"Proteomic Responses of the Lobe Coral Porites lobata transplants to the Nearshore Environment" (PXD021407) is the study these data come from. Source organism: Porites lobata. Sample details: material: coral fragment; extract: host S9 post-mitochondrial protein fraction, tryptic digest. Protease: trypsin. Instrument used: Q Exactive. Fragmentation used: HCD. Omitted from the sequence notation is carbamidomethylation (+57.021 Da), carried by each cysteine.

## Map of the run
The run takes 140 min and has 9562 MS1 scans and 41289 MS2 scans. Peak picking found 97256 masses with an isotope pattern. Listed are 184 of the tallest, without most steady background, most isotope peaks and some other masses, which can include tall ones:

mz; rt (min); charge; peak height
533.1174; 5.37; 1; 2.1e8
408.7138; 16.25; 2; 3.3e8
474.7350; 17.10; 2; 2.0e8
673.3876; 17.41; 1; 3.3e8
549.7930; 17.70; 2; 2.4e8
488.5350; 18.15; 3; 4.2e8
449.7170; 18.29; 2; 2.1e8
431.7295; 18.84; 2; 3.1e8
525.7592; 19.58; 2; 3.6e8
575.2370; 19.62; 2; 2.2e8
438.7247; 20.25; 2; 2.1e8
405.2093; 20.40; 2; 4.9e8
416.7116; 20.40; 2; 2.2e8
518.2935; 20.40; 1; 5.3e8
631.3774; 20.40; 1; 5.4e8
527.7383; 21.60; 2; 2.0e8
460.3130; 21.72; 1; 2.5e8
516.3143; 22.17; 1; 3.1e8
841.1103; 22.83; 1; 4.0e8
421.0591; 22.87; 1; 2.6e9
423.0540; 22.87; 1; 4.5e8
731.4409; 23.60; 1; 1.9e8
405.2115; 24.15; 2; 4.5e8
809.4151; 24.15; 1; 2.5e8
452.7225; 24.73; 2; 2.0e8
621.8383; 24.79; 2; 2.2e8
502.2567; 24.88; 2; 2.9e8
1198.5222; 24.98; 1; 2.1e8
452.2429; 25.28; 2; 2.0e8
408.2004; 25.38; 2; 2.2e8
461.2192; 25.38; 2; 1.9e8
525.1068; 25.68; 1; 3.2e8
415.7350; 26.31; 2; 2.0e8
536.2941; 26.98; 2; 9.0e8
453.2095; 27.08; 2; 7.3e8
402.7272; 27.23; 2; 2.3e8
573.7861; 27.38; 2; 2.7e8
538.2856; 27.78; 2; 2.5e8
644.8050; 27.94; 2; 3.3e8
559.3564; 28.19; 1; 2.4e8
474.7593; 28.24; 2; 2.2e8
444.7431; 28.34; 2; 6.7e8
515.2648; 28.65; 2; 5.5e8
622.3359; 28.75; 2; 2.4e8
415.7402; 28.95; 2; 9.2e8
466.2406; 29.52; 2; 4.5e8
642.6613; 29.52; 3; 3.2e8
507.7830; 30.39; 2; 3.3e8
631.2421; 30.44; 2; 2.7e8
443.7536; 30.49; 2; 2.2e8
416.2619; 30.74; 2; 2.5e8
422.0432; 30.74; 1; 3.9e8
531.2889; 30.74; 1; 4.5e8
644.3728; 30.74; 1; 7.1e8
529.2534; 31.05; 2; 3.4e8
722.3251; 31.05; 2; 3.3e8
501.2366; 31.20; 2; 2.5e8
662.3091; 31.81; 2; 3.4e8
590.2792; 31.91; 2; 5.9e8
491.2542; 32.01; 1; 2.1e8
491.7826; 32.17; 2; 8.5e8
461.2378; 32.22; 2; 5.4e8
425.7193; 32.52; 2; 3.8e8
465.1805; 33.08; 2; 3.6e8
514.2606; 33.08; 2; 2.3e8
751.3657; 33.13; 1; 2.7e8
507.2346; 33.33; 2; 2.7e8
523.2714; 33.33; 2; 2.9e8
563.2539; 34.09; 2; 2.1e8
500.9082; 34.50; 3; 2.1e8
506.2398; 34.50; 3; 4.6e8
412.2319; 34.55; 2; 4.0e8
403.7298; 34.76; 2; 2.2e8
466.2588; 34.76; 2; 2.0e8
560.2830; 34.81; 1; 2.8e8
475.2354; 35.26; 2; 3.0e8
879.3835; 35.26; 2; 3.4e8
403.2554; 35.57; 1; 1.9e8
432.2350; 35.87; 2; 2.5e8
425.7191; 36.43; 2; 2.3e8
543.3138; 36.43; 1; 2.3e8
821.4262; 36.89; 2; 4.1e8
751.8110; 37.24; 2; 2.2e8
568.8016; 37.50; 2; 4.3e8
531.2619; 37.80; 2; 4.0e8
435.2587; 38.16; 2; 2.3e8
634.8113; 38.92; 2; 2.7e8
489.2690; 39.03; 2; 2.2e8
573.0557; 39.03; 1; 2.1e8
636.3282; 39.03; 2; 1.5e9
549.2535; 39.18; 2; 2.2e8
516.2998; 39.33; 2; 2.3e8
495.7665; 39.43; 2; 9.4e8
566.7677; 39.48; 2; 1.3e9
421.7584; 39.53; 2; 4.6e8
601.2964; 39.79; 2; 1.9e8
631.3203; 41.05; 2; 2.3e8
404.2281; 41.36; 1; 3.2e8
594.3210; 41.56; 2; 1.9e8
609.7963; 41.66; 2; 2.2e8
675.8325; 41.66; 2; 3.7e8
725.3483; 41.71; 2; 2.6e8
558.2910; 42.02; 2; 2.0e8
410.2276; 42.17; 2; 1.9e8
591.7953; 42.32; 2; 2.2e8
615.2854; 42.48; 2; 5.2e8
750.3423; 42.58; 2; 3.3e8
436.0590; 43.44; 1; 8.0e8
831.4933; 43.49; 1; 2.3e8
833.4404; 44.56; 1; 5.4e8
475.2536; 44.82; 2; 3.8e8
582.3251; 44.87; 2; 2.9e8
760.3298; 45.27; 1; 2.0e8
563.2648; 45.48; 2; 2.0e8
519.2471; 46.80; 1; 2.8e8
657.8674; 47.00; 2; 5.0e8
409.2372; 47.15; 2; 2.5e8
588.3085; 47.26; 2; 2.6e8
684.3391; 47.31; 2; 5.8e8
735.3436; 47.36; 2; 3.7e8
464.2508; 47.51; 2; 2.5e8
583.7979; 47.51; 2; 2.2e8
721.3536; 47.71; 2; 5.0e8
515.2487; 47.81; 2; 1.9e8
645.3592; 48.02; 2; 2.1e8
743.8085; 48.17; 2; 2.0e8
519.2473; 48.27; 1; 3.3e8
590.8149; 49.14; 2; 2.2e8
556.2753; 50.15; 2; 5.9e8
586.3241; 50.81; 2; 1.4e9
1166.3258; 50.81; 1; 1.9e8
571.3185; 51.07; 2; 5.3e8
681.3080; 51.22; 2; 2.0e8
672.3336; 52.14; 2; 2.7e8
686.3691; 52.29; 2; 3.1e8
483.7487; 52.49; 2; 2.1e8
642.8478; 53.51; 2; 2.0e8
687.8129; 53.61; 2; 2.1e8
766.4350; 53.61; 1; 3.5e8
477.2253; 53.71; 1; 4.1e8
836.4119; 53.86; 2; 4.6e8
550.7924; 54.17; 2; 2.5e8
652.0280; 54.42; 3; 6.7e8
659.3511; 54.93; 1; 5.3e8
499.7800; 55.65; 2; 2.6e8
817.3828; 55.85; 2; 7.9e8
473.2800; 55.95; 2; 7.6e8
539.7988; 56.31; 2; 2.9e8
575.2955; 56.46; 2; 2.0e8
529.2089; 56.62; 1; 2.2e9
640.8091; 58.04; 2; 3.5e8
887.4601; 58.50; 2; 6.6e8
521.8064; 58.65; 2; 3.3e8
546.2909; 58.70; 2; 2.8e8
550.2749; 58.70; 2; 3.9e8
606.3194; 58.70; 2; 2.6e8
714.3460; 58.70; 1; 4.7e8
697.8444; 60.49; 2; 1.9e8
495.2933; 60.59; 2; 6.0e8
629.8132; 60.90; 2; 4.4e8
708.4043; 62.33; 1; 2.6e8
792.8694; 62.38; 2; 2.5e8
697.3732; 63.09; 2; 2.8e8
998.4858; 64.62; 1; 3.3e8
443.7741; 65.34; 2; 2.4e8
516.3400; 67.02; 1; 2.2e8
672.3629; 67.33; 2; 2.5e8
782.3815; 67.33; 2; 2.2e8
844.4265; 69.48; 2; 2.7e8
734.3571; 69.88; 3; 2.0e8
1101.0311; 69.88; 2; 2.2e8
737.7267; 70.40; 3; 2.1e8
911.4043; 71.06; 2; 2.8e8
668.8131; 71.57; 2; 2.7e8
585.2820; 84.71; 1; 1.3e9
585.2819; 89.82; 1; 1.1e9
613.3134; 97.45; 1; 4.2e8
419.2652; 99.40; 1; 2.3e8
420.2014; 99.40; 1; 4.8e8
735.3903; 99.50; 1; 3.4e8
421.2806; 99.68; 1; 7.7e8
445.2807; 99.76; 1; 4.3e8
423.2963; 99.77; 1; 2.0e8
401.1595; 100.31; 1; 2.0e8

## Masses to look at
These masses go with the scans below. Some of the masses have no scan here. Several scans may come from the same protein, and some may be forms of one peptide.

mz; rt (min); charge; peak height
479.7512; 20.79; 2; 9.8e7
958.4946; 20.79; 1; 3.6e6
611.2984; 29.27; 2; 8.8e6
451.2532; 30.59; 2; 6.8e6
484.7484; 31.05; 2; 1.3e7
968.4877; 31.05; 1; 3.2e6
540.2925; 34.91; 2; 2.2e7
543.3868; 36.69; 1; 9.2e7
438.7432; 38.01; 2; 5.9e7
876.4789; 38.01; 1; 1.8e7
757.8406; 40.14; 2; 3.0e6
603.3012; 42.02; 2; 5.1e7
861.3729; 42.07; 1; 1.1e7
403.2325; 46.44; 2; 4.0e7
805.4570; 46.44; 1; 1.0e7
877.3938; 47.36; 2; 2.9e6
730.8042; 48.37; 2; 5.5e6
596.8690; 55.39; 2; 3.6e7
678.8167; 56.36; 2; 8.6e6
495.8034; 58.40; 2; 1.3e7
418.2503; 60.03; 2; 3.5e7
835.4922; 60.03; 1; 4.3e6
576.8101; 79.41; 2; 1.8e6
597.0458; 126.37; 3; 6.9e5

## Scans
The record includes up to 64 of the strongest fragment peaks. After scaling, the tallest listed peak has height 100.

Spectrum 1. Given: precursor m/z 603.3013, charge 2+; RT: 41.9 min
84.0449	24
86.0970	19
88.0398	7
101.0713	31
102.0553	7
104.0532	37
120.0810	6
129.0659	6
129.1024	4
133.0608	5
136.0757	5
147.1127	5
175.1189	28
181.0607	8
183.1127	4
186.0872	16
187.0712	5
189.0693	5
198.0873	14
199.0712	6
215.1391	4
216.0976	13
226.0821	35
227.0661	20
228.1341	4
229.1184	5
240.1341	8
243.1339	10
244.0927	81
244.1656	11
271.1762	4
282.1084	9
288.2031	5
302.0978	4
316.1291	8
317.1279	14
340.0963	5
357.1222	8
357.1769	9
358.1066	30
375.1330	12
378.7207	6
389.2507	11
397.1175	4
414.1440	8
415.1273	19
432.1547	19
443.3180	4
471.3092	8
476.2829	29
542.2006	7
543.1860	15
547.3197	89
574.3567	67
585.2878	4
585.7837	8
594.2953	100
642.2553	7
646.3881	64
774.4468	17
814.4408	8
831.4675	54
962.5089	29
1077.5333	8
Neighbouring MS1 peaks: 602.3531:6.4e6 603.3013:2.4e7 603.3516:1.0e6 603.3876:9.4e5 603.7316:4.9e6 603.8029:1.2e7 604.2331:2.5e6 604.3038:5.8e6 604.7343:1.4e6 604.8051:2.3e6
Fragment annotation: 175.1189: y1+ +R; 288.2031: y2+ +L; 389.2507: y3+ +T; 476.2829: y4+ +S; 547.3197: y5+ +A; 646.3881: y6+ +V; 774.4468: y7+ +Q; 831.4675: y8+ +G; 962.5089: y9+ +M; 1077.5333: y10+ +D; 244.0927: b2+ +QD; 375.1330: b3+ +M; 432.1547: b4+ +G; 271.1762: y2-NH3+; 378.7207: y7-H2O++; 814.4408: y8-NH3+; 226.0821: b2-H2O+; 227.0661: b2-NH3+; 357.1222: b3-H2O+; 358.1066: b3-NH3+; 414.1440: b4-H2O+; 415.1273: b4-NH3+; 542.2006: b5-H2O+; 543.1860: b5-NH3+; 642.2553: b6-NH3+; 101.0713: a1+; 216.0976: a2+; 594.2953: p-H2O++; 186.0872: int(GQ); 189.0693: int(MG); 215.1391: int(TL); 228.1341: int(QV); 317.1279: int(MGQ); 84.0449: immonium Q-NH3; 86.0970: immonium L/I; 88.0398: immonium D; 104.0532: immonium M
Top hit: QDMGQVASTLR
P(correct): 99%

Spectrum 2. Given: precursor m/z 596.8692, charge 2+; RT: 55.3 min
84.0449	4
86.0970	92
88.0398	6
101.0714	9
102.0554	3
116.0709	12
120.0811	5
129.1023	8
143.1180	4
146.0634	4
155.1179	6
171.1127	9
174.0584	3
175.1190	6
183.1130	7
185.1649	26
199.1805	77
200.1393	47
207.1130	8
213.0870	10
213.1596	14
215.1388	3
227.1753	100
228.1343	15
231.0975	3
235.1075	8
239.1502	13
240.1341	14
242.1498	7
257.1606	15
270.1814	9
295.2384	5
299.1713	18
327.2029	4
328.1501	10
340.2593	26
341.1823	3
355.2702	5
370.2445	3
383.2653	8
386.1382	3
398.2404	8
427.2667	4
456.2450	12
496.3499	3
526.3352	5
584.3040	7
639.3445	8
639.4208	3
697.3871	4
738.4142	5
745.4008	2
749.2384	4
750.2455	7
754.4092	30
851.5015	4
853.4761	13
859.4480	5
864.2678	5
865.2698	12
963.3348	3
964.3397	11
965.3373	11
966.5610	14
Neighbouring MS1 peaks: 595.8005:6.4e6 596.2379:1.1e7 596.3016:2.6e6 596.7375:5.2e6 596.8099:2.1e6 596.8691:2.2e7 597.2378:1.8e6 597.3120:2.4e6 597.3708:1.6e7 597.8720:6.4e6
Fragment annotation: 116.0709: y1+ +P; 231.0975: y2+ +D; 328.1501: y3+ +P; 456.2450: y4+ +K; 584.3040: y5+ +Q; 697.3871: y6+ +I; 754.4092: y7+ +G; 853.4761: y8+ +V; 966.5610: y9+ +I; 227.1753: b2+ +II; 340.2593: b3+ +I; 496.3499: b5+ +VG; 213.0870: y2-H2O+; 199.1805: a2+; 143.1180: int(GI-CO); 171.1127: int(GI); 185.1649: int(IV-CO); 213.1596: int(IV); 242.1498: int(IQ); 257.1606: int(QK); 270.1814: int(IVG); 299.1713: int(GIQ); 341.1823: int(KPD); 370.2445: int(IQK); 383.2653: int(IIVG); 398.2404: int(VGIQ); 427.2667: int(GIQK); 84.0449: immonium Q-NH3; 86.0970: immonium L/I; 88.0398: immonium D; 101.0714: immonium Q
Top hit: IIIVGIQKPDP
P(correct): 99%

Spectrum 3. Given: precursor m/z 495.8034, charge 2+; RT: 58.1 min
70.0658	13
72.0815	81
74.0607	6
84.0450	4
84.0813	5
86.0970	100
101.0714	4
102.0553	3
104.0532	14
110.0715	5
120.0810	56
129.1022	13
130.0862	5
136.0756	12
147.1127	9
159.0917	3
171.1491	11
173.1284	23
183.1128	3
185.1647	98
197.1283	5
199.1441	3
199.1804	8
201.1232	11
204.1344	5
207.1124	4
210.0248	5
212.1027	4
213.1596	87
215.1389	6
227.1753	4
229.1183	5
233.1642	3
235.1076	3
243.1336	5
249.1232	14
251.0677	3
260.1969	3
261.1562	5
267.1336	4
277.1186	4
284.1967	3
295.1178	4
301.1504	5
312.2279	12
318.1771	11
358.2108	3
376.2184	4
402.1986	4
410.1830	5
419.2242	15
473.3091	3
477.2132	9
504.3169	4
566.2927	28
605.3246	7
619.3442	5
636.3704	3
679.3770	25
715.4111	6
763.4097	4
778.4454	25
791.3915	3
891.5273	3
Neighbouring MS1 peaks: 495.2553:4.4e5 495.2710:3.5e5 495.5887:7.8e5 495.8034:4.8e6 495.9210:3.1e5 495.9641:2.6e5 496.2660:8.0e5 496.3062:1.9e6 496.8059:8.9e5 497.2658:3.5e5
Fragment annotation: 147.1127: y1+ +K; 204.1344: y2+ +G; 318.1771: y3+ +N; 419.2242: y4+ +T; 566.2927: y5+ +F; 679.3770: y6+ +L; 778.4454: y7+ +V; 891.5273: y8+ +L; 213.1596: b2+ +VL; 312.2279: b3+ +V; 129.1022: y1-H2O+; 130.0862: y1-NH3+; 301.1504: y3-NH3+; 402.1986: y4-NH3+; 185.1647: a2+; 249.1232: int(FT); 473.3091: int(LVLF); 72.0815: immonium V; 74.0607: immonium T; 84.0813: immonium K-NH3; 86.0970: immonium L/I; 120.0810: immonium F
Top hit: VLVLFTNGK
P(correct): 99%

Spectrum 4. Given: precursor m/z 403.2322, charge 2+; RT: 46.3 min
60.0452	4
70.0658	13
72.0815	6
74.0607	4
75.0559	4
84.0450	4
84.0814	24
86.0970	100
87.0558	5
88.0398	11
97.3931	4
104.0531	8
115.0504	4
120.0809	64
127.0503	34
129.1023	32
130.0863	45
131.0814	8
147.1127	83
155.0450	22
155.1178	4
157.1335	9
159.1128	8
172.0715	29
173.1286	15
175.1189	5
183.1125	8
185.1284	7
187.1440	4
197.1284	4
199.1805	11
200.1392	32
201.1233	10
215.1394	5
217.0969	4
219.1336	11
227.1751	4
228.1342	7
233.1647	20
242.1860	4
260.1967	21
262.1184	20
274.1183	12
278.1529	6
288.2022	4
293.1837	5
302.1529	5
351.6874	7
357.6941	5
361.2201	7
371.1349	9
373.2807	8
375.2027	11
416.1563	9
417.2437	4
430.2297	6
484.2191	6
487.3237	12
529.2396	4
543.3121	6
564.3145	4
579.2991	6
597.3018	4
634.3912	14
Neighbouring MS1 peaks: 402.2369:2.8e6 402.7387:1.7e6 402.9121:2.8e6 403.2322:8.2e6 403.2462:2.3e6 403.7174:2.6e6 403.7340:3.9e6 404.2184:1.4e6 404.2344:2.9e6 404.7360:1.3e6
Fragment annotation: 147.1127: y1+ +K; 260.1967: y2+ +I; 373.2807: y3+ +L; 487.3237: y4+ +N; 634.3912: y5+ +F; 172.0715: b2+ +GN; 129.1023: y1-H2O+; 130.0863: y1-NH3+; 242.1860: y2-H2O+; 155.0450: b2-NH3+; 416.1563: b4-NH3+; 529.2396: b5-NH3+; 199.1805: int(LI-CO); 200.1392: int(NL-CO); 227.1751: int(LI); 228.1342: int(NL); 262.1184: int(NF); 375.2027: int(FNL); 84.0814: immonium K-NH3; 86.0970: immonium L/I; 87.0558: immonium N; 120.0809: immonium F
Top hit: GNFNLIK
P(correct): 98%

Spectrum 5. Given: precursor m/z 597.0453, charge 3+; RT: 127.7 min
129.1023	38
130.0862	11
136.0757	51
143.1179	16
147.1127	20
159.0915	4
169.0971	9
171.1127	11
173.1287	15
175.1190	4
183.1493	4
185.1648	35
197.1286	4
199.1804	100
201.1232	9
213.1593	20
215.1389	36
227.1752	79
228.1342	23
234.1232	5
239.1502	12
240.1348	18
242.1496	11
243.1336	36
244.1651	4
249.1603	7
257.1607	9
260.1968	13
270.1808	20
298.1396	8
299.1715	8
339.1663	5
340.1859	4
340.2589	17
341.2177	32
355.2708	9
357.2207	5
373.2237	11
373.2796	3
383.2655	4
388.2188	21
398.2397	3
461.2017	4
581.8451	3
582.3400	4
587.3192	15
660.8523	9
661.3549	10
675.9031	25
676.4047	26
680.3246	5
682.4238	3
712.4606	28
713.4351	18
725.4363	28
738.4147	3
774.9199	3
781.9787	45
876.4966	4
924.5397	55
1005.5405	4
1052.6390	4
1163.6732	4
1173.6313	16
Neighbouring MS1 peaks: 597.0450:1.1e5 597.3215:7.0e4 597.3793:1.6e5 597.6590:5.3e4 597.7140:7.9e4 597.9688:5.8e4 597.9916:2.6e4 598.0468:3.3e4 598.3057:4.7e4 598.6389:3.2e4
Compared with scan 2, this peptide measures about 596.39 Da heavier. Recurring here: that scan's b2+ and b3+. Moved by the same mass: scan 2's y1+ to 712.4606 (y6+ here), y3+ to 924.5397 (y8+ here), y4+ to 1052.6390 (y9+ here).
Fragment annotation: 147.1127: y1+ +K; 260.1968: y2+ +L; 373.2796: y3+ +L; 712.4606: y6+ +PIE; 924.5397: y8+ +PD; 1052.6390: y9+ +K; 675.9031: y12++ +GIQ; 725.4363: y13++ +V; 781.9787: y14++ +I; 227.1752: b2+ +II; 340.2589: b3+ +I; 129.1023: y1-H2O+; 130.0862: y1-NH3+; 355.2708: y3-H2O+; 1163.6732: y10-NH3+; 581.8451: y10-H2O++; 582.3400: y10-NH3++; 199.1804: a2+; 143.1179: int(GI-CO); 171.1127: int(GI); 185.1648: int(IV-CO); 213.1593: int(IV); 215.1389: int(IE-CO); 242.1496: int(IQ); 243.1336: int(IE); 257.1607: int(QK); 270.1808: int(IVG); 299.1715: int(GIQ); 340.1859: int(PIE); 383.2655: int(IIVG); 398.2397: int(VGIQ); 676.4047: y12++ M+1
Top hit: IIIVGIQKPDPIELLK
P(correct): 99%

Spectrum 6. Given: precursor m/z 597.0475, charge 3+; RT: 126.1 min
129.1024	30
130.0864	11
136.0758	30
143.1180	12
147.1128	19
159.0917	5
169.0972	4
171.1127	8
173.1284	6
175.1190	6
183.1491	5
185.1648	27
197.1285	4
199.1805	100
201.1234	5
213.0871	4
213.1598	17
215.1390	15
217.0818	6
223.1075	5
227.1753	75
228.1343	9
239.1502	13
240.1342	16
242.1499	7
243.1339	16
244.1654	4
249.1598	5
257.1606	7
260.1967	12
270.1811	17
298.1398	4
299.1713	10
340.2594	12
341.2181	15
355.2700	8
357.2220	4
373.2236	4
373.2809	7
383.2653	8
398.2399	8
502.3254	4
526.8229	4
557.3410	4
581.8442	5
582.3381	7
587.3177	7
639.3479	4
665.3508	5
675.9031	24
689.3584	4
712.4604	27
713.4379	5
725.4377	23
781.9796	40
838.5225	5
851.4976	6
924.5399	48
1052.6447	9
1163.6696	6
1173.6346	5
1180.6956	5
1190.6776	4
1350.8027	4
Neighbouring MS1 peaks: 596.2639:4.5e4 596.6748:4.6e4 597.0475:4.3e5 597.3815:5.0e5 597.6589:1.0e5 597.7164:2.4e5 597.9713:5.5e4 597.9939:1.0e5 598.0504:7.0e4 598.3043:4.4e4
The same precursor as scan 5, but 2 min earlier. Recurring here: that scan's y2+, y3+, y6+, y8+, y9+, y12++, y13++ and y14++.
Fragment annotation: 147.1128: y1+ +K; 260.1967: y2+ +L; 373.2809: y3+ +L; 502.3254: y4+ +E; 712.4604: y6+ +PI; 924.5399: y8+ +PD; 1052.6447: y9+ +K; 526.8229: y9++; 1180.6956: y10+ +Q; 1350.8027: y12+ +GI; 675.9031: y12++; 725.4377: y13++ +V; 781.9796: y14++ +I; 838.5225: y15++ +I; 227.1753: b2+ +II; 340.2594: b3+ +I; 129.1024: y1-H2O+; 130.0864: y1-NH3+; 355.2700: y3-H2O+; 1163.6696: y10-NH3+; 581.8442: y10-H2O++; 582.3381: y10-NH3++; 199.1805: a2+; 143.1180: int(GI-CO); 171.1127: int(GI); 185.1648: int(IV-CO); 213.0871: int(PD); 213.1598: int(IV); 215.1390: int(IE-CO); 242.1499: int(IQ); 243.1339: int(IE); 257.1606: int(QK); 270.1811: int(IVG); 299.1713: int(GIQ); 383.2653: int(IIVG); 398.2399: int(VGIQ); 665.3508: int(PDPIEL)
Top hit: IIIVGIQKPDPIELLK
P(correct): 99%

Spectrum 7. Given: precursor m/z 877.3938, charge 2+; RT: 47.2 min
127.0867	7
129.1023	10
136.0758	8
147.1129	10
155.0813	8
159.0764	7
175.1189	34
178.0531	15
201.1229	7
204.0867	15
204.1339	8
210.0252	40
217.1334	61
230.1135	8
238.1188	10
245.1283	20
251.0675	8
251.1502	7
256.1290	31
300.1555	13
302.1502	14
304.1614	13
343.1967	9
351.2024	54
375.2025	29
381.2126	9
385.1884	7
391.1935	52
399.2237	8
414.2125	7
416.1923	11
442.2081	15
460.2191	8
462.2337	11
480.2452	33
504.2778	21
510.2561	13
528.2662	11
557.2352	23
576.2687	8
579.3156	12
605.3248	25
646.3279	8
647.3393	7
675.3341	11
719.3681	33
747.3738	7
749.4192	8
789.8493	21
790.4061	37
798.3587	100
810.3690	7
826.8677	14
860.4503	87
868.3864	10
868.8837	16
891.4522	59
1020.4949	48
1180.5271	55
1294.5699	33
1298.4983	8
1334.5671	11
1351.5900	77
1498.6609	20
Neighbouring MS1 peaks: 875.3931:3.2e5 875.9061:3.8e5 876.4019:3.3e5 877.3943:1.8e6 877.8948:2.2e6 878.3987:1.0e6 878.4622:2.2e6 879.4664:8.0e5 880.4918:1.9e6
Fragment annotation: 175.1189: y1+ +R; 304.1614: y2+ +E; 391.1935: y3+ +S; 504.2778: y4+ +L; 605.3248: y5+ +T; 719.3681: y6+ +N; 790.4061: y7+ +A; 891.4522: y8+ +T; 1020.4949: y9+ +E; 1180.5271: y10+ +C; 1294.5699: y11+ +N; 1351.5900: y12+ +G; 1498.6609: y13+ +F; 798.3587: y14++ +P; 826.8677: y15++ +G; 159.0764: b2+ +TG; 256.1290: b3+ +P; 460.2191: b5+ +FG; 1334.5671: y12-NH3+; 789.8493: y14-NH3++; 238.1188: b3-H2O+; 385.1884: b4-H2O+; 442.2081: b5-H2O+; 557.2352: b6-NH3+; 868.3864: p-H2O++; 868.8837: p-NH3++; 127.0867: int(GP-CO); 155.0813: int(GP); 201.1229: int(LS); 217.1334: int(PF-CO); 245.1283: int(PF); 302.1502: int(GPF); 416.1923: int(PFGN)
Top hit: TGPFGNCETANTLSER
P(correct): 99%

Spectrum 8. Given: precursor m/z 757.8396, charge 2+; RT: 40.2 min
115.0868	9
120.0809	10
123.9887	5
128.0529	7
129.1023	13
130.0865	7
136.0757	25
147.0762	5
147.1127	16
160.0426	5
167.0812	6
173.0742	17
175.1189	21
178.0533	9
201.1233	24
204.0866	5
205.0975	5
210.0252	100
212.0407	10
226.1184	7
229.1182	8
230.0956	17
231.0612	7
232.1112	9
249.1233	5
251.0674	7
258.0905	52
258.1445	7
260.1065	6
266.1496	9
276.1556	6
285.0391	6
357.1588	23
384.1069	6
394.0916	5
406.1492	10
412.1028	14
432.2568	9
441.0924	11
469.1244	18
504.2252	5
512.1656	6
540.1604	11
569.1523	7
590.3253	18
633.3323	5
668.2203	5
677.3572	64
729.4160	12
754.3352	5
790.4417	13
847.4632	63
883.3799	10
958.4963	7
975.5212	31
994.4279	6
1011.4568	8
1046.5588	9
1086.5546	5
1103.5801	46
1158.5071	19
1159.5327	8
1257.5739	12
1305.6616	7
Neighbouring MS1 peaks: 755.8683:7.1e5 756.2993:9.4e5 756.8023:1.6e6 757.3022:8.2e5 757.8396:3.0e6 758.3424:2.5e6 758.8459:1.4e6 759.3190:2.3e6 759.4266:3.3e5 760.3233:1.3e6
Fragment annotation: 147.1127: y1+ +K; 276.1556: y2+ +E; 754.3352: y6+; 883.3799: y7+ +E; 1158.5071: y9+ +FQ; 1257.5739: y10+ +V; 258.0905: b2+ +PC; 357.1588: b3+ +V; 504.2252: b4+ +F; 129.1023: y1-H2O+; 130.0865: y1-NH3+; 258.1445: y2-H2O+; 230.0956: a2+; 120.0809: immonium F; 136.0757: immonium Y
Top hit: PCVFQENSNYEK
P(correct): 90%

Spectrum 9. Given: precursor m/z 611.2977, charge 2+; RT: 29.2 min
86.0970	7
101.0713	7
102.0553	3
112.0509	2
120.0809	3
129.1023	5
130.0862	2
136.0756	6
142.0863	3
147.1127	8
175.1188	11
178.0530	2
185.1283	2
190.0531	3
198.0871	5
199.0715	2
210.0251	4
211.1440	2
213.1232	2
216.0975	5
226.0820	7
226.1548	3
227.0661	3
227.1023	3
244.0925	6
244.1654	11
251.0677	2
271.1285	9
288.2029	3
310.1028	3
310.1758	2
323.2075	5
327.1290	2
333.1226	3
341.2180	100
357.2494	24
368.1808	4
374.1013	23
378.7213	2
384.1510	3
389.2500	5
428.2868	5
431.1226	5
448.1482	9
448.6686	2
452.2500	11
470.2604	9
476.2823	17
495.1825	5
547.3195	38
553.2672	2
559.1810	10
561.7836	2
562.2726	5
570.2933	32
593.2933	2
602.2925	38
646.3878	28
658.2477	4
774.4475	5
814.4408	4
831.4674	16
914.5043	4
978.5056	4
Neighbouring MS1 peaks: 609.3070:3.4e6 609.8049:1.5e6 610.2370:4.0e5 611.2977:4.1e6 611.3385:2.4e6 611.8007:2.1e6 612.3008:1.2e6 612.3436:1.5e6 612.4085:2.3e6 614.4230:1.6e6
Against scan 1, this peptide measures about 15.99 Da heavier. Shared peaks include scan 1's y1+, y2+, y3+, y4+, y5+, y6+, y7+ and y8+. Shifted by that mass: scan 1's b4+ to 448.1482, y9+ to 978.5056.
Fragment annotation: 175.1188: y1+ +R; 288.2029: y2+ +L; 389.2500: y3+ +T; 476.2823: y4+ +S; 547.3195: y5+ +A; 646.3878: y6+ +V; 774.4475: y7+ +Q; 831.4674: y8+ +G; 978.5056: y9+ +M[Oxidation]; 244.0925: b2+ +QD; 448.1482: b4+ +M[Oxidation]G; 378.7213: y7-H2O++; 814.4408: y8-NH3+; 914.5043: y9-CH4SO+; 226.0820: b2-H2O+; 227.0661: b2-NH3+; 327.1290: b3-CH4SO+; 374.1013: b3-NH3+; 384.1510: b4-CH4SO+; 431.1226: b4-NH3+; 559.1810: b5-NH3+; 658.2477: b6-NH3+; 101.0713: a1+; 216.0975: a2+; 602.2925: p-H2O++; 333.1226: int(M[Oxidation]GQ); 86.0970: immonium L/I
Top hit: QDM[Oxidation]GQVASTLR
P(correct): 99%

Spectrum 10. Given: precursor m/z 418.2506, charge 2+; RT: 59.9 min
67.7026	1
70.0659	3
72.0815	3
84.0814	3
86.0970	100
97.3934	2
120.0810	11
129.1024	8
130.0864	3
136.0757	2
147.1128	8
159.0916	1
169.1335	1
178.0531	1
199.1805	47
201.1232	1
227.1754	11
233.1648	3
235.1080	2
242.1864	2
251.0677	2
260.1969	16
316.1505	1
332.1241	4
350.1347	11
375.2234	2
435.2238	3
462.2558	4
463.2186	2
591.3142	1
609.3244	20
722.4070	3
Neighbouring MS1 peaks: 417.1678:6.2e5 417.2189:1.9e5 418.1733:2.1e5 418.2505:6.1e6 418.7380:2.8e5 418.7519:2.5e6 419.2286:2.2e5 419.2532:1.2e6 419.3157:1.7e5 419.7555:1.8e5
Fragment annotation: 147.1128: y1+ +K; 260.1969: y2+ +L; 375.2234: y3+ +D; 462.2558: y4+ +S; 609.3244: y5+ +F; 722.4070: y6+ +L; 227.1754: b2+ +LL; 129.1024: y1-H2O+; 130.0864: y1-NH3+; 242.1864: y2-H2O+; 591.3142: y5-H2O+; 199.1805: a2+; 235.1080: int(FS); 316.1505: int(SDL); 332.1241: int(FSD-H2O); 350.1347: int(FSD); 463.2186: int(LFSD); 84.0814: immonium K-NH3; 86.0970: immonium L/I; 120.0810: immonium F
Top hit: LLFSDLK
P(correct): 98%

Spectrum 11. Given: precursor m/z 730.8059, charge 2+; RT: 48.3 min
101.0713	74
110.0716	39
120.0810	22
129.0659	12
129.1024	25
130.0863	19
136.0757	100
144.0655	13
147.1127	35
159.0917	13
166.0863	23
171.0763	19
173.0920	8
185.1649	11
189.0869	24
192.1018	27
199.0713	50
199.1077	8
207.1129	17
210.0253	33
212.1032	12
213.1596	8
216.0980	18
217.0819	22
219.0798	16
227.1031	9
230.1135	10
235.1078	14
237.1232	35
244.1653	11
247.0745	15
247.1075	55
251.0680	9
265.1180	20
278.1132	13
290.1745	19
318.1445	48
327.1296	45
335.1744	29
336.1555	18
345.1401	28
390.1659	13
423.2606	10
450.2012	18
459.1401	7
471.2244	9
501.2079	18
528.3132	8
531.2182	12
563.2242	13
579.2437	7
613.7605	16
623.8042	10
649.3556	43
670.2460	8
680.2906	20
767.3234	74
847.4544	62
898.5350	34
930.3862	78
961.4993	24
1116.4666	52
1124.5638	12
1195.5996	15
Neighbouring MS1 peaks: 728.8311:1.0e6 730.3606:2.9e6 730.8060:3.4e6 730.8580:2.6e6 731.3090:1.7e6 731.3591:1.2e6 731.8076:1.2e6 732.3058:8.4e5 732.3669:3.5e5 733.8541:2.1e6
Fragment annotation: 147.1127: y1+ +K; 335.1744: y3+ +GM; 450.2012: y4+ +D; 579.2437: y5+ +E; 680.2906: y6+ +T; 767.3234: y7+ +S; 930.3862: y8+ +Y; 1116.4666: y9+ +W; 217.0819: b2+ +DT; 345.1401: b3+ +Q; 531.2182: b4+ +W; 129.1024: y1-H2O+; 130.0863: y1-NH3+; 318.1445: y3-NH3+; 613.7605: y10-H2O++; 199.0713: b2-H2O+; 327.1296: b3-H2O+; 189.0869: a2+; 212.1032: int(TQ-H2O); 230.1135: int(TQ); 101.0713: immonium Q; 136.0757: immonium Y; 159.0917: immonium W
Top hit: DTQWYSTEDGMK
P(correct): 99%
Likely also present: YTAYNPTPEYIK [z=2] - 265.1180: b2+; 336.1555: b3+; 423.2606: y3+; 649.3556: y5+; 847.4544: y7+; 961.4993: y8+; 1124.5638: y9+; 1195.5996: y10+

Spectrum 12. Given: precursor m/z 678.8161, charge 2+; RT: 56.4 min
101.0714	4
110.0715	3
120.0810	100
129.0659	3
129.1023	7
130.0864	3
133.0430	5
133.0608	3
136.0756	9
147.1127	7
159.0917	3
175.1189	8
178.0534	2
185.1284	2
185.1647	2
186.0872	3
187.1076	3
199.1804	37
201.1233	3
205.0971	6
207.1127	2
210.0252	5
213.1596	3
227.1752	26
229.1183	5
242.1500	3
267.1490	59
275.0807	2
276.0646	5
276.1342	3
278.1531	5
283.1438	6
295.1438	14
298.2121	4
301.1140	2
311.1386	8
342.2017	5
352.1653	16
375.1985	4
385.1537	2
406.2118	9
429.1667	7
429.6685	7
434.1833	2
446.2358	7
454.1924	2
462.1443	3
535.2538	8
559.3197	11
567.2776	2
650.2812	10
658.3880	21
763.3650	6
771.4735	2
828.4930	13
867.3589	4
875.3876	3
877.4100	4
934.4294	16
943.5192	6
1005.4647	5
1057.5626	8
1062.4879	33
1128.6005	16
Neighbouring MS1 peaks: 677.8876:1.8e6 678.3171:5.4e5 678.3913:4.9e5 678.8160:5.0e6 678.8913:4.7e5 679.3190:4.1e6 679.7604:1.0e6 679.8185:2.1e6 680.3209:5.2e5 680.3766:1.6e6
Fragment annotation: 147.1127: y1+ +K; 278.1531: y2+ +M; 406.2118: y4+ +GA; 535.2538: y5+ +E; 650.2812: y6+ +D; 763.3650: y7+ +L; 877.4100: y8+ +N; 934.4294: y9+ +G; 1005.4647: y10+ +A; 1062.4879: y11+ +G; 295.1438: b2+ +FF; 352.1653: b3+ +G; 129.1023: y1-H2O+; 130.0864: y1-NH3+; 267.1490: a2+; 101.0714: int(GA-CO); 129.0659: int(GA); 186.0872: int(GAG); 201.1233: int(LD-CO); 205.0971: int(FG); 229.1183: int(LD); 276.1342: int(FGA); 120.0810: immonium F
Top hit: FFGAGNLDEGAMK
P(correct): 99%

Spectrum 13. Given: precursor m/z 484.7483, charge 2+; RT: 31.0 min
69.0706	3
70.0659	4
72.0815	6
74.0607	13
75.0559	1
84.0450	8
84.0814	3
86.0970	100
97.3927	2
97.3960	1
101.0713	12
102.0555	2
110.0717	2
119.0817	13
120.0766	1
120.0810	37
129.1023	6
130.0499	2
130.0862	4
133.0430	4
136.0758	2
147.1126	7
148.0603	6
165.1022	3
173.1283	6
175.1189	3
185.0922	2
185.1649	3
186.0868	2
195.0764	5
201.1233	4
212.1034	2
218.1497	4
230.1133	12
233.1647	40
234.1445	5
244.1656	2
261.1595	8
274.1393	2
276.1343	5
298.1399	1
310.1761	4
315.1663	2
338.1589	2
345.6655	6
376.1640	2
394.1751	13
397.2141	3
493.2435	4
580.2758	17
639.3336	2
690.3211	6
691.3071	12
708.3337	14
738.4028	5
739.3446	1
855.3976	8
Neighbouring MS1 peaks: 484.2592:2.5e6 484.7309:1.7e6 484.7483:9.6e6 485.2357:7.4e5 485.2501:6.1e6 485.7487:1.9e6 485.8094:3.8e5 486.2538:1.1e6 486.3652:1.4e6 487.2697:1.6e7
Fragment annotation: 147.1126: y1+ +K; 234.1445: y2+ +S; 394.1751: y3+ +C; 493.2435: y4+ +V; 580.2758: y5+ +S; 708.3337: y6+ +Q; 855.3976: y7+ +F; 261.1595: b2+ +IF; 129.1023: y1-H2O+; 130.0862: y1-NH3+; 376.1640: y3-H2O+; 690.3211: y6-H2O+; 691.3071: y6-NH3+; 345.6655: y6-H2O++; 233.1647: a2+; 276.1343: int(FQ); 315.1663: int(QSV); 72.0815: immonium V; 84.0450: immonium Q-NH3; 84.0814: immonium K-NH3; 86.0970: immonium L/I; 101.0713: immonium Q; 120.0810: immonium F; 133.0430: immonium C(cam)
Top hit: IFQSVCSK
P(correct): 99%

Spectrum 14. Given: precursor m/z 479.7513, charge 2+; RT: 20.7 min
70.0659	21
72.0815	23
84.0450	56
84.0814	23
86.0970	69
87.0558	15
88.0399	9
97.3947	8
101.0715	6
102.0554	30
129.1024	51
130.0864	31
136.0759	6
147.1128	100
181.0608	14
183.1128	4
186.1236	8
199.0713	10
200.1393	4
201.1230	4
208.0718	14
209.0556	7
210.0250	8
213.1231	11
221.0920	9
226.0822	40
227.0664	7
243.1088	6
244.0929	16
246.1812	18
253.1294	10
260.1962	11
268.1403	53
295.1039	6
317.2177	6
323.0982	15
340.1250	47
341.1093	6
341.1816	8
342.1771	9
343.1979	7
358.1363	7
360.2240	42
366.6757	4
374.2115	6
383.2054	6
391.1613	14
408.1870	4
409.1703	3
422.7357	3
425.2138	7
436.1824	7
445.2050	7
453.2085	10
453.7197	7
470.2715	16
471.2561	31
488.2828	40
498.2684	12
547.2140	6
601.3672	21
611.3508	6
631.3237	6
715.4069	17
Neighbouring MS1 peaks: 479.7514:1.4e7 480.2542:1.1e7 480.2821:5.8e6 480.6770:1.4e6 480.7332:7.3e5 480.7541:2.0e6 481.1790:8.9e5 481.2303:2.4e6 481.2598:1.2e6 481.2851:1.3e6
Fragment annotation: 147.1128: y1+ +K; 246.1812: y2+ +V; 360.2240: y3+ +N; 488.2828: y4+ +Q; 601.3672: y5+ +L; 715.4069: y6+ +N; 244.0929: b2+ +EN; 358.1363: b3+ +N; 129.1024: y1-H2O+; 130.0864: y1-NH3+; 343.1979: y3-NH3+; 470.2715: y4-H2O+; 471.2561: y4-NH3+; 226.0822: b2-H2O+; 227.0664: b2-NH3+; 340.1250: b3-H2O+; 341.1093: b3-NH3+; 453.2085: b4-H2O+; 102.0554: a1+; 243.1088: int(QN); 342.1771: int(NNL); 72.0815: immonium V; 84.0450: immonium E-H2O; 84.0814: immonium K-NH3; 86.0970: immonium L/I; 87.0558: immonium N; 101.0715: immonium Q
Top hit: ENNLQNVK
P(correct): 99%

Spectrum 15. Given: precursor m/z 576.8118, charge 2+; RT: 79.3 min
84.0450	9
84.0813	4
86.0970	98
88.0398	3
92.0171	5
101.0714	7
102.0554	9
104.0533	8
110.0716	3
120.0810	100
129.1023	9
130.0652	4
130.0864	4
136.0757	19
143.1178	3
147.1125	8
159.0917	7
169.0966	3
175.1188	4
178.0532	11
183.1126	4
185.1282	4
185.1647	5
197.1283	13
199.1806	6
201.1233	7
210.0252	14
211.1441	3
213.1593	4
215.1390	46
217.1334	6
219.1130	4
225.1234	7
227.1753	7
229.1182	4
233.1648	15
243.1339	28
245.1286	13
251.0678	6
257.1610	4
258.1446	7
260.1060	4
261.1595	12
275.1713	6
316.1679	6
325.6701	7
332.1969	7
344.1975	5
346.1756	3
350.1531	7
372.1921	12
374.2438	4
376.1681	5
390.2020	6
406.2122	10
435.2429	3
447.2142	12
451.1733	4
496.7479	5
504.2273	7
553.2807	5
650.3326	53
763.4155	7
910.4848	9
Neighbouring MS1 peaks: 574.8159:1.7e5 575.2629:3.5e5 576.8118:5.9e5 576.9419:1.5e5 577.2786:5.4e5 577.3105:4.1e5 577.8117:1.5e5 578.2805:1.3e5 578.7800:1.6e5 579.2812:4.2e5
Fragment annotation: 147.1125: y1+ +K; 275.1713: y2+ +Q; 406.2122: y3+ +M; 553.2807: y4+ +F; 650.3326: y5+ +P; 325.6701: y5++; 763.4155: y6+ +L; 910.4848: y7+ +F; 243.1339: b2+ +EL; 390.2020: b3+ +F; 129.1023: y1-H2O+; 130.0864: y1-NH3+; 257.1610: y2-H2O+; 258.1446: y2-NH3+; 225.1234: b2-H2O+; 372.1921: b3-H2O+; 102.0554: a1+; 215.1390: a2+; 211.1441: int(LP); 217.1334: int(PF-CO); 233.1648: int(LF-CO); 245.1286: int(PF); 260.1060: int(MQ); 261.1595: int(LF); 374.2438: int(LFL); 376.1681: int(PFM); 504.2273: int(PFMQ); 84.0450: immonium E-H2O; 84.0813: immonium K-NH3; 86.0970: immonium L/I; 101.0714: immonium Q; 104.0533: immonium M; 120.0810: immonium F
Top hit: ELFLPFMQK
P(correct): 99%

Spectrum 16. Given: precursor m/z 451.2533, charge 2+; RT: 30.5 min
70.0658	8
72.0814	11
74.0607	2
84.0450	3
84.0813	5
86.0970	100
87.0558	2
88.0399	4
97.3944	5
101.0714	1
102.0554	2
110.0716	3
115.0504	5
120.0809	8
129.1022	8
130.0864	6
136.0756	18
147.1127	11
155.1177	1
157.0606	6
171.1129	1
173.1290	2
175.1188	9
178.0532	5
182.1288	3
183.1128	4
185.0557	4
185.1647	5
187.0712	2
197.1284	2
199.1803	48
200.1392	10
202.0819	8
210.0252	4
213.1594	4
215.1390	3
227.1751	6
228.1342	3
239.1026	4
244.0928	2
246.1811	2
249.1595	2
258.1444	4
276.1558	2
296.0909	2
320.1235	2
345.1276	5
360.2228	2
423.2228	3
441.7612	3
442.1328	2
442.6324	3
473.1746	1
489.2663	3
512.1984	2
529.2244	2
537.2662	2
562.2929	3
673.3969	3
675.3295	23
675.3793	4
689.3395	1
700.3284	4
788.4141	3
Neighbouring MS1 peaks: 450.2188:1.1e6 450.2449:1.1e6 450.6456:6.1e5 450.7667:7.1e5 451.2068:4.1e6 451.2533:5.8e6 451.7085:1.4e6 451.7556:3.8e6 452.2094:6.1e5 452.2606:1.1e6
Fragment annotation: 147.1127: y1+ +K; 246.1811: y2+ +V; 360.2228: y3+ +N; 489.2663: y4+ +E; 675.3295: y6+ +GE; 788.4141: y7+ +I; 227.1751: b2+ +LI; 129.1022: y1-H2O+; 130.0864: y1-NH3+; 199.1803: a2+; 171.1129: int(IG); 187.0712: int(GE); 244.0928: int(EN); 72.0814: immonium V; 84.0450: immonium E-H2O; 84.0813: immonium K-NH3; 86.0970: immonium L/I; 87.0558: immonium N; 102.0554: immonium E
Top hit: LIGEENVK
P(correct): 99%

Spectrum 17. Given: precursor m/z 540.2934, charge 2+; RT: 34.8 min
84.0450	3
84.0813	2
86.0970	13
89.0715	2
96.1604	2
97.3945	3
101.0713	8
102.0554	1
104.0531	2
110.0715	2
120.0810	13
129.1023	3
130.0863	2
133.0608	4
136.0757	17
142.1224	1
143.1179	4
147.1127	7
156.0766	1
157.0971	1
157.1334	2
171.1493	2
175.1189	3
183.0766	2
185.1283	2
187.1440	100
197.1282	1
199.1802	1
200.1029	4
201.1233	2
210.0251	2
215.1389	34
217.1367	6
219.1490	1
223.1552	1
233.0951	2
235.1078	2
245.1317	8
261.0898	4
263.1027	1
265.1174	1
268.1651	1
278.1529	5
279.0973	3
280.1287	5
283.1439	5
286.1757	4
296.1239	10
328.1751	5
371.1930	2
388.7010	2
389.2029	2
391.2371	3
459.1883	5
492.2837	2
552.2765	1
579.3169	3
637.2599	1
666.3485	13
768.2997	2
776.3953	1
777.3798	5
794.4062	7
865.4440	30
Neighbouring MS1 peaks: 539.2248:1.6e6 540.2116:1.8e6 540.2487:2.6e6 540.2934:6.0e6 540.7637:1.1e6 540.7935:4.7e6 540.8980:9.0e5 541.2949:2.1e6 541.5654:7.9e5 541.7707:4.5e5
Fragment annotation: 147.1127: y1+ +K; 278.1529: y2+ +M; 391.2371: y3+ +I; 492.2837: y4+ +T; 579.3169: y5+ +S; 666.3485: y6+ +S; 794.4062: y7+ +Q; 865.4440: y8+ +A; 215.1389: b2+ +TL; 286.1757: b3+ +A; 129.1023: y1-H2O+; 130.0863: y1-NH3+; 776.3953: y7-H2O+; 777.3798: y7-NH3+; 388.7010: y7-H2O++; 197.1282: b2-H2O+; 268.1651: b3-H2O+; 187.1440: a2+; 157.1334: int(LA-CO); 185.1283: int(LA); 200.1029: int(AQ); 217.1367: int(IM-CO); 245.1317: int(IM); 389.2029: int(SSTI); 84.0450: immonium Q-NH3; 84.0813: immonium K-NH3; 86.0970: immonium L/I; 101.0713: immonium Q; 104.0531: immonium M
Top hit: TLAQSSTIMK
P(correct): 75%
Other candidates: something else - 25%

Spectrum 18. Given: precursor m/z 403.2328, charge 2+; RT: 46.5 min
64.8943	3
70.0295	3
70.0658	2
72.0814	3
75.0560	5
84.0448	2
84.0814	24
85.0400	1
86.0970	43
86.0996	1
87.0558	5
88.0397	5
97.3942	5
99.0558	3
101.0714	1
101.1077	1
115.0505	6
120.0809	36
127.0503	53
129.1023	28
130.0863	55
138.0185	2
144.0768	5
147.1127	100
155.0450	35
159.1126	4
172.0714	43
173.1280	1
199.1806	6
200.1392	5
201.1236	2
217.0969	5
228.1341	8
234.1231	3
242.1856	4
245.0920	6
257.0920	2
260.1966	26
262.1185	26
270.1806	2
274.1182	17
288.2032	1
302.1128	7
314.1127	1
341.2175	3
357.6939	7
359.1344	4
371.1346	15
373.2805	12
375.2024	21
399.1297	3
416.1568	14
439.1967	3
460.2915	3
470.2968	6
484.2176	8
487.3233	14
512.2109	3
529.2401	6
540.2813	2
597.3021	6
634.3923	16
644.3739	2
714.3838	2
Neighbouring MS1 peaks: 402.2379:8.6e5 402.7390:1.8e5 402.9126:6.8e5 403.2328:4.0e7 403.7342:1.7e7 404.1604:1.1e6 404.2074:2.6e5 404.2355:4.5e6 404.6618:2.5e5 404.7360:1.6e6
Same precursor as scan 4 and at about the same time. Shared peaks include scan 4's b2+, y1+, y2+, y3+, y4+ and y5+.
Fragment annotation: 147.1127: y1+ +K; 260.1966: y2+ +I; 373.2805: y3+ +L; 487.3233: y4+ +N; 634.3923: y5+ +F; 172.0714: b2+ +GN; 129.1023: y1-H2O+; 130.0863: y1-NH3+; 242.1856: y2-H2O+; 470.2968: y4-NH3+; 155.0450: b2-NH3+; 302.1128: b3-NH3+; 416.1568: b4-NH3+; 529.2401: b5-NH3+; 144.0768: a2+; 200.1392: int(NL-CO); 228.1341: int(NL); 234.1231: int(NF-CO); 262.1185: int(NF); 341.2175: int(NLI); 375.2024: int(FNL); 84.0814: immonium K-NH3; 86.0970: immonium L/I; 87.0558: immonium N; 101.1077: immonium K; 120.0809: immonium F
Top hit: GNFNLIK
P(correct): 98%

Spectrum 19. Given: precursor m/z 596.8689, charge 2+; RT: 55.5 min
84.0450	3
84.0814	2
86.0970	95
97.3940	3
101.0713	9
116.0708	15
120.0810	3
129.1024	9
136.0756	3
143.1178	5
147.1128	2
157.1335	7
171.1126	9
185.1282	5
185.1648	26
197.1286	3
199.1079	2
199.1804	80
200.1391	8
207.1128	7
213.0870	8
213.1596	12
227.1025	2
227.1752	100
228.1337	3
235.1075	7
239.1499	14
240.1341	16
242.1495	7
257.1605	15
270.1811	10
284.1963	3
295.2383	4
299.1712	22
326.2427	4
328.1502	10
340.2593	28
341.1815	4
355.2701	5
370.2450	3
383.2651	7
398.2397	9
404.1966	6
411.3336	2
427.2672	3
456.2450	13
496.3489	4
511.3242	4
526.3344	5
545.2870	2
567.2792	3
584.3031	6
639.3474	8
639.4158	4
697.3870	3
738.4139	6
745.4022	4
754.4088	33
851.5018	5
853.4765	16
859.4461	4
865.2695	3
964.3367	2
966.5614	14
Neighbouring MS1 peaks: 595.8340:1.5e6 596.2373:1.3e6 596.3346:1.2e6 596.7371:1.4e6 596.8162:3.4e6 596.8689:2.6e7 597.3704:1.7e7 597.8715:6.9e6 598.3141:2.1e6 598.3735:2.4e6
Same precursor as scan 2 and at about the same time. Shared peaks include that scan's y1+, y3+, y4+, y5+, y6+, y7+, y8+ and y9+.
Fragment annotation: 116.0708: y1+ +P; 328.1502: y3+ +PD; 456.2450: y4+ +K; 584.3031: y5+ +Q; 697.3870: y6+ +I; 754.4088: y7+ +G; 853.4765: y8+ +V; 966.5614: y9+ +I; 227.1752: b2+ +II; 340.2593: b3+ +I; 496.3489: b5+ +VG; 213.0870: y2-H2O+; 567.2792: y5-NH3+; 199.1804: a2+; 143.1178: int(GI-CO); 171.1126: int(GI); 185.1648: int(IV-CO); 213.1596: int(IV); 242.1495: int(IQ); 257.1605: int(QK); 270.1811: int(IVG); 299.1712: int(GIQ); 326.2427: int(IIV); 341.1815: int(KPD); 370.2450: int(IQK); 383.2651: int(IIVG); 398.2397: int(VGIQ); 427.2672: int(GIQK); 84.0450: immonium Q-NH3; 84.0814: immonium K-NH3; 86.0970: immonium L/I; 101.0713: immonium Q
Top hit: IIIVGIQKPDP
P(correct): 99%

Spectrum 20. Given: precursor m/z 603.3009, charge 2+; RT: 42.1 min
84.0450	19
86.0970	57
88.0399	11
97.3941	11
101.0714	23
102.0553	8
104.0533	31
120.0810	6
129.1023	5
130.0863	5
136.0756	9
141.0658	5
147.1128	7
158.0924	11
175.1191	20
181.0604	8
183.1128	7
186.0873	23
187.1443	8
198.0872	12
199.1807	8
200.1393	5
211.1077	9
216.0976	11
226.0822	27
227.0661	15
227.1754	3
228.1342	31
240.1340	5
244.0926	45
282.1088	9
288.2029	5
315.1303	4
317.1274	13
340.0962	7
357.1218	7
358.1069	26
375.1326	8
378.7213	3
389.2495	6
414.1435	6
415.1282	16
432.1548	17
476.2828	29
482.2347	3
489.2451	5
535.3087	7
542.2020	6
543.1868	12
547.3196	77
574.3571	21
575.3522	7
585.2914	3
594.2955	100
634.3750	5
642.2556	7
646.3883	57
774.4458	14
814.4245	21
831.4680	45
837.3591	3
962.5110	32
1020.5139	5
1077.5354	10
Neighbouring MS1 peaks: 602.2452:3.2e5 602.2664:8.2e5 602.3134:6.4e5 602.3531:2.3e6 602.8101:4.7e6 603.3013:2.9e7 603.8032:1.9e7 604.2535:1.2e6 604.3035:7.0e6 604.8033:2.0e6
Same precursor as scan 1 and at about the same time. Recurring here: that scan's y3+, y4+, y5+, y6+, y7+, y8+, y9+ and y10+.
Fragment annotation: 175.1191: y1+ +R; 288.2029: y2+ +L; 389.2495: y3+ +T; 476.2828: y4+ +S; 547.3196: y5+ +A; 646.3883: y6+ +V; 774.4458: y7+ +Q; 831.4680: y8+ +G; 962.5110: y9+ +M; 1077.5354: y10+ +D; 244.0926: b2+ +QD; 375.1326: b3+ +M; 432.1548: b4+ +G; 158.0924: y1-NH3+; 378.7213: y7-H2O++; 226.0822: b2-H2O+; 227.0661: b2-NH3+; 357.1218: b3-H2O+; 358.1069: b3-NH3+; 414.1435: b4-H2O+; 415.1282: b4-NH3+; 542.2020: b5-H2O+; 543.1868: b5-NH3+; 642.2556: b6-NH3+; 101.0714: a1+; 216.0976: a2+; 594.2955: p-H2O++; 186.0873: int(GQ); 200.1393: int(QV-CO); 228.1342: int(QV); 317.1274: int(MGQ); 84.0450: immonium Q-NH3; 86.0970: immonium L/I; 88.0399: immonium D; 104.0533: immonium M
Top hit: QDMGQVASTLR
P(correct): 99%

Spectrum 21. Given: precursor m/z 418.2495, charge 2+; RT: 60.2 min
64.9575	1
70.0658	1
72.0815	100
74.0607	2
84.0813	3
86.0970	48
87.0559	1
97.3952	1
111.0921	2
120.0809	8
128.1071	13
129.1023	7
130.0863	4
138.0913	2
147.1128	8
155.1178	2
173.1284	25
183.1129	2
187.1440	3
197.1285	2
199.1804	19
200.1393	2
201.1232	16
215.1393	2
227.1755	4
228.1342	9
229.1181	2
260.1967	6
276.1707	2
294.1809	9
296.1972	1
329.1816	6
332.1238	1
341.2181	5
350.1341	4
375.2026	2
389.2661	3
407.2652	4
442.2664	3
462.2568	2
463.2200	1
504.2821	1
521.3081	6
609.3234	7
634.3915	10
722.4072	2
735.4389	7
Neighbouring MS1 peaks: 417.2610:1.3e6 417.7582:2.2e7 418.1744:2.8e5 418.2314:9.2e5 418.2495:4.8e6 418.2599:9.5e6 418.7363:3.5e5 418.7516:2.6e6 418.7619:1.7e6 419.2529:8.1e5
Same precursor as scan 10 and at about the same time. The peaks in common include scan 10's b2+, y1+, y2+, y4+, y5+ and y6+.
Fragment annotation: 147.1128: y1+ +K; 260.1967: y2+ +L; 462.2568: y4+ +SD; 609.3234: y5+ +F; 722.4072: y6+ +L; 227.1755: b2+ +LL; 129.1023: y1-H2O+; 130.0863: y1-NH3+; 199.1804: a2+; 332.1238: int(FSD-H2O); 350.1341: int(FSD); 463.2200: int(LFSD); 84.0813: immonium K-NH3; 86.0970: immonium L/I; 120.0809: immonium F
Top hit: LLFSDLK
P(correct): 85%
Other candidates: something else - 15%

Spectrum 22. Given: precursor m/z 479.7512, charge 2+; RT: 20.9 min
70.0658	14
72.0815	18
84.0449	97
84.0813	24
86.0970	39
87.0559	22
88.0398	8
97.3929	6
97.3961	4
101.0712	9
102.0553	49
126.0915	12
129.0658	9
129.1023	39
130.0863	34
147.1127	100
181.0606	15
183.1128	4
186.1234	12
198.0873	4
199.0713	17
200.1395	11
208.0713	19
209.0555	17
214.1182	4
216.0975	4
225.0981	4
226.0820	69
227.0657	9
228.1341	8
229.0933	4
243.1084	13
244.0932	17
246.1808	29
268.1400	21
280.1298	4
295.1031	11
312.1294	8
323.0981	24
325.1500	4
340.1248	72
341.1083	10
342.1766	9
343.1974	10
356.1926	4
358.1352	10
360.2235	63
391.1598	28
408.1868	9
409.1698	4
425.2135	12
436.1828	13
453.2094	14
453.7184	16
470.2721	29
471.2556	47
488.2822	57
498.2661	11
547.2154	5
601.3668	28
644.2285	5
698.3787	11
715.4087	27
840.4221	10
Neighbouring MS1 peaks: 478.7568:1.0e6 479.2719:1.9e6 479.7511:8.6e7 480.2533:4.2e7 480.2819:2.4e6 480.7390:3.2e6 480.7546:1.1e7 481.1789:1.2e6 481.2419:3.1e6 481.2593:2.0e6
The same precursor as scan 14 and at about the same time. Shared peaks include scan 14's b2+, b3+, y1+, y2+, y3+, y4+, y5+ and y6+.
Fragment annotation: 147.1127: y1+ +K; 246.1808: y2+ +V; 360.2235: y3+ +N; 488.2822: y4+ +Q; 601.3668: y5+ +L; 715.4087: y6+ +N; 244.0932: b2+ +EN; 358.1352: b3+ +N; 129.1023: y1-H2O+; 130.0863: y1-NH3+; 343.1974: y3-NH3+; 470.2721: y4-H2O+; 471.2556: y4-NH3+; 698.3787: y6-NH3+; 226.0820: b2-H2O+; 227.0657: b2-NH3+; 340.1248: b3-H2O+; 341.1083: b3-NH3+; 453.2094: b4-H2O+; 102.0553: a1+; 216.0975: a2+; 186.1234: int(NV-CO); 200.1395: int(NL-CO); 214.1182: int(NV); 228.1341: int(NL); 229.0933: int(NN); 243.1084: int(QN); 342.1766: int(NNL); 356.1926: int(NLQ); 72.0815: immonium V; 84.0449: immonium E-H2O; 84.0813: immonium K-NH3; 86.0970: immonium L/I; 87.0559: immonium N; 101.0712: immonium Q
Top hit: ENNLQNVK
P(correct): 99%

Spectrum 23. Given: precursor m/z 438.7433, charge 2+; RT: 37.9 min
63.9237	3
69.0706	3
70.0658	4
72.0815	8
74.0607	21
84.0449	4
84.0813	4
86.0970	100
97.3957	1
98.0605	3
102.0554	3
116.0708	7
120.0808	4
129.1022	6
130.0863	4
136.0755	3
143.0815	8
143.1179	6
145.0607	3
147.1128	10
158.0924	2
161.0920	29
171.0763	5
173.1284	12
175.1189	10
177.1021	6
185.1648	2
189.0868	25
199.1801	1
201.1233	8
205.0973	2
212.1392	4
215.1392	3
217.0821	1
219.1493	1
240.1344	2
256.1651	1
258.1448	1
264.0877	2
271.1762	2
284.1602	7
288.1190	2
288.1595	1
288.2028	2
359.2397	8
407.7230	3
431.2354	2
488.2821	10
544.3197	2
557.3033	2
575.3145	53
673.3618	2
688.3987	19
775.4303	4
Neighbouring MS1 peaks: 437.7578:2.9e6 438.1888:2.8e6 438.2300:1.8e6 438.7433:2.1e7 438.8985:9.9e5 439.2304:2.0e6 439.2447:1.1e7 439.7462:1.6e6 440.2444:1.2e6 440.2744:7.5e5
Fragment annotation: 175.1189: y1+ +R; 288.2028: y2+ +L; 359.2397: y3+ +A; 488.2821: y4+ +E; 575.3145: y5+ +S; 288.1595: y5++; 688.3987: y6+ +I; 775.4303: y7+ +S; 189.0868: b2+ +TS; 158.0924: y1-NH3+; 271.1762: y2-NH3+; 557.3033: y5-H2O+; 171.0763: b2-H2O+; 284.1602: b3-H2O+; 74.0607: a1+; 161.0920: a2+; 173.1284: int(SI-CO); 201.1233: int(SI); 217.0821: int(SE); 288.1190: int(SEA); 84.0449: immonium E-H2O; 86.0970: immonium L/I; 102.0554: immonium E
Top hit: TSISEALR
P(correct): 99%

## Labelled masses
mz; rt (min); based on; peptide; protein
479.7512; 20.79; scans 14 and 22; ENNLQNVK; VWFA domain-containing protein (A0ABN8QPX3)
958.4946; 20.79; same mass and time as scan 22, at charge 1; ENNLQNVK; VWFA domain-containing protein (A0ABN8QPX3)
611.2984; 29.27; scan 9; QDM[Oxidation]GQVASTLR; VWFA domain-containing protein (A0ABN8QPX3)
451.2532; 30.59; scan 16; LIGEENVK; Uncharacterized protein (A0ABN8P306)
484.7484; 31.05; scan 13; IFQSVCSK; VWFA domain-containing protein (A0ABN8QPX3)
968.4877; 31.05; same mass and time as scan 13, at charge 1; IFQSVCSK; VWFA domain-containing protein (A0ABN8QPX3)
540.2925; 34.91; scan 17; TLAQSSTIMK (uncertain); -
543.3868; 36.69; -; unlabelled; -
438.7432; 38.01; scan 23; TSISEALR; VWFA domain-containing protein (A0ABN8QPX3)
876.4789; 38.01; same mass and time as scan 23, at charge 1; TSISEALR; VWFA domain-containing protein (A0ABN8QPX3)
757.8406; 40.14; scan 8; PCVFQENSNYEK; Uncharacterized protein (A0ABN8P306)
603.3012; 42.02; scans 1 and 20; QDMGQVASTLR; VWFA domain-containing protein (A0ABN8QPX3)
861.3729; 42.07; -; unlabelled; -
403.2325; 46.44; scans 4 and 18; GNFNLIK; VWFA domain-containing protein (A0ABN8QPX3)
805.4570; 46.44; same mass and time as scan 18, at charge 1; GNFNLIK; VWFA domain-containing protein (A0ABN8QPX3)
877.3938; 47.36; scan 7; TGPFGNCETANTLSER; Uncharacterized protein (A0ABN8P306)
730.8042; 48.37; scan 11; DTQWYSTEDGMK; Uncharacterized protein (A0ABN8P306)
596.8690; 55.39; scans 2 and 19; IIIVGIQKPDP; VWFA domain-containing protein (A0ABN8QPX3)
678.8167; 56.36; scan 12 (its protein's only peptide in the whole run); FFGAGNLDEGAMK; Thiaminase-2/PQQC domain-containing protein (A0ABN8NPC6) (rests on one peptide)
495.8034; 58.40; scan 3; VLVLFTNGK; VWFA domain-containing protein (A0ABN8QPX3)
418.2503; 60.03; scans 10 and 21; LLFSDLK; VWFA domain-containing protein (A0ABN8QPX3)
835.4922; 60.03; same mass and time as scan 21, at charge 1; LLFSDLK; VWFA domain-containing protein (A0ABN8QPX3)
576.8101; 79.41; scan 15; ELFLPFMQK; Guanine nucleotide exchange factor MSS4 (A0ABN8P567)
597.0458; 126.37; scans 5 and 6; IIIVGIQKPDPIELLK; VWFA domain-containing protein (A0ABN8QPX3)

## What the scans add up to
- Scans 1, 2, 3, 4, 5, 6, 9, 10, 13, 14, 18, 19, 20, 21, 22 and 23: 9 peptides of VWFA domain-containing protein (PLOB_00009180, A0ABN8QPX3). These scans cover residues 49-55, 87-93, 96-103, 120-127, 148-167, 179-194 and 218-225 of its 226 residues.
- Scans 7, 8, 11 and 16: 4 peptides of Uncharacterized protein (PLOB_00035132, A0ABN8P306). These scans cover residues 18-25, 110-121, 141-156 and 185-196 of its 362 residues.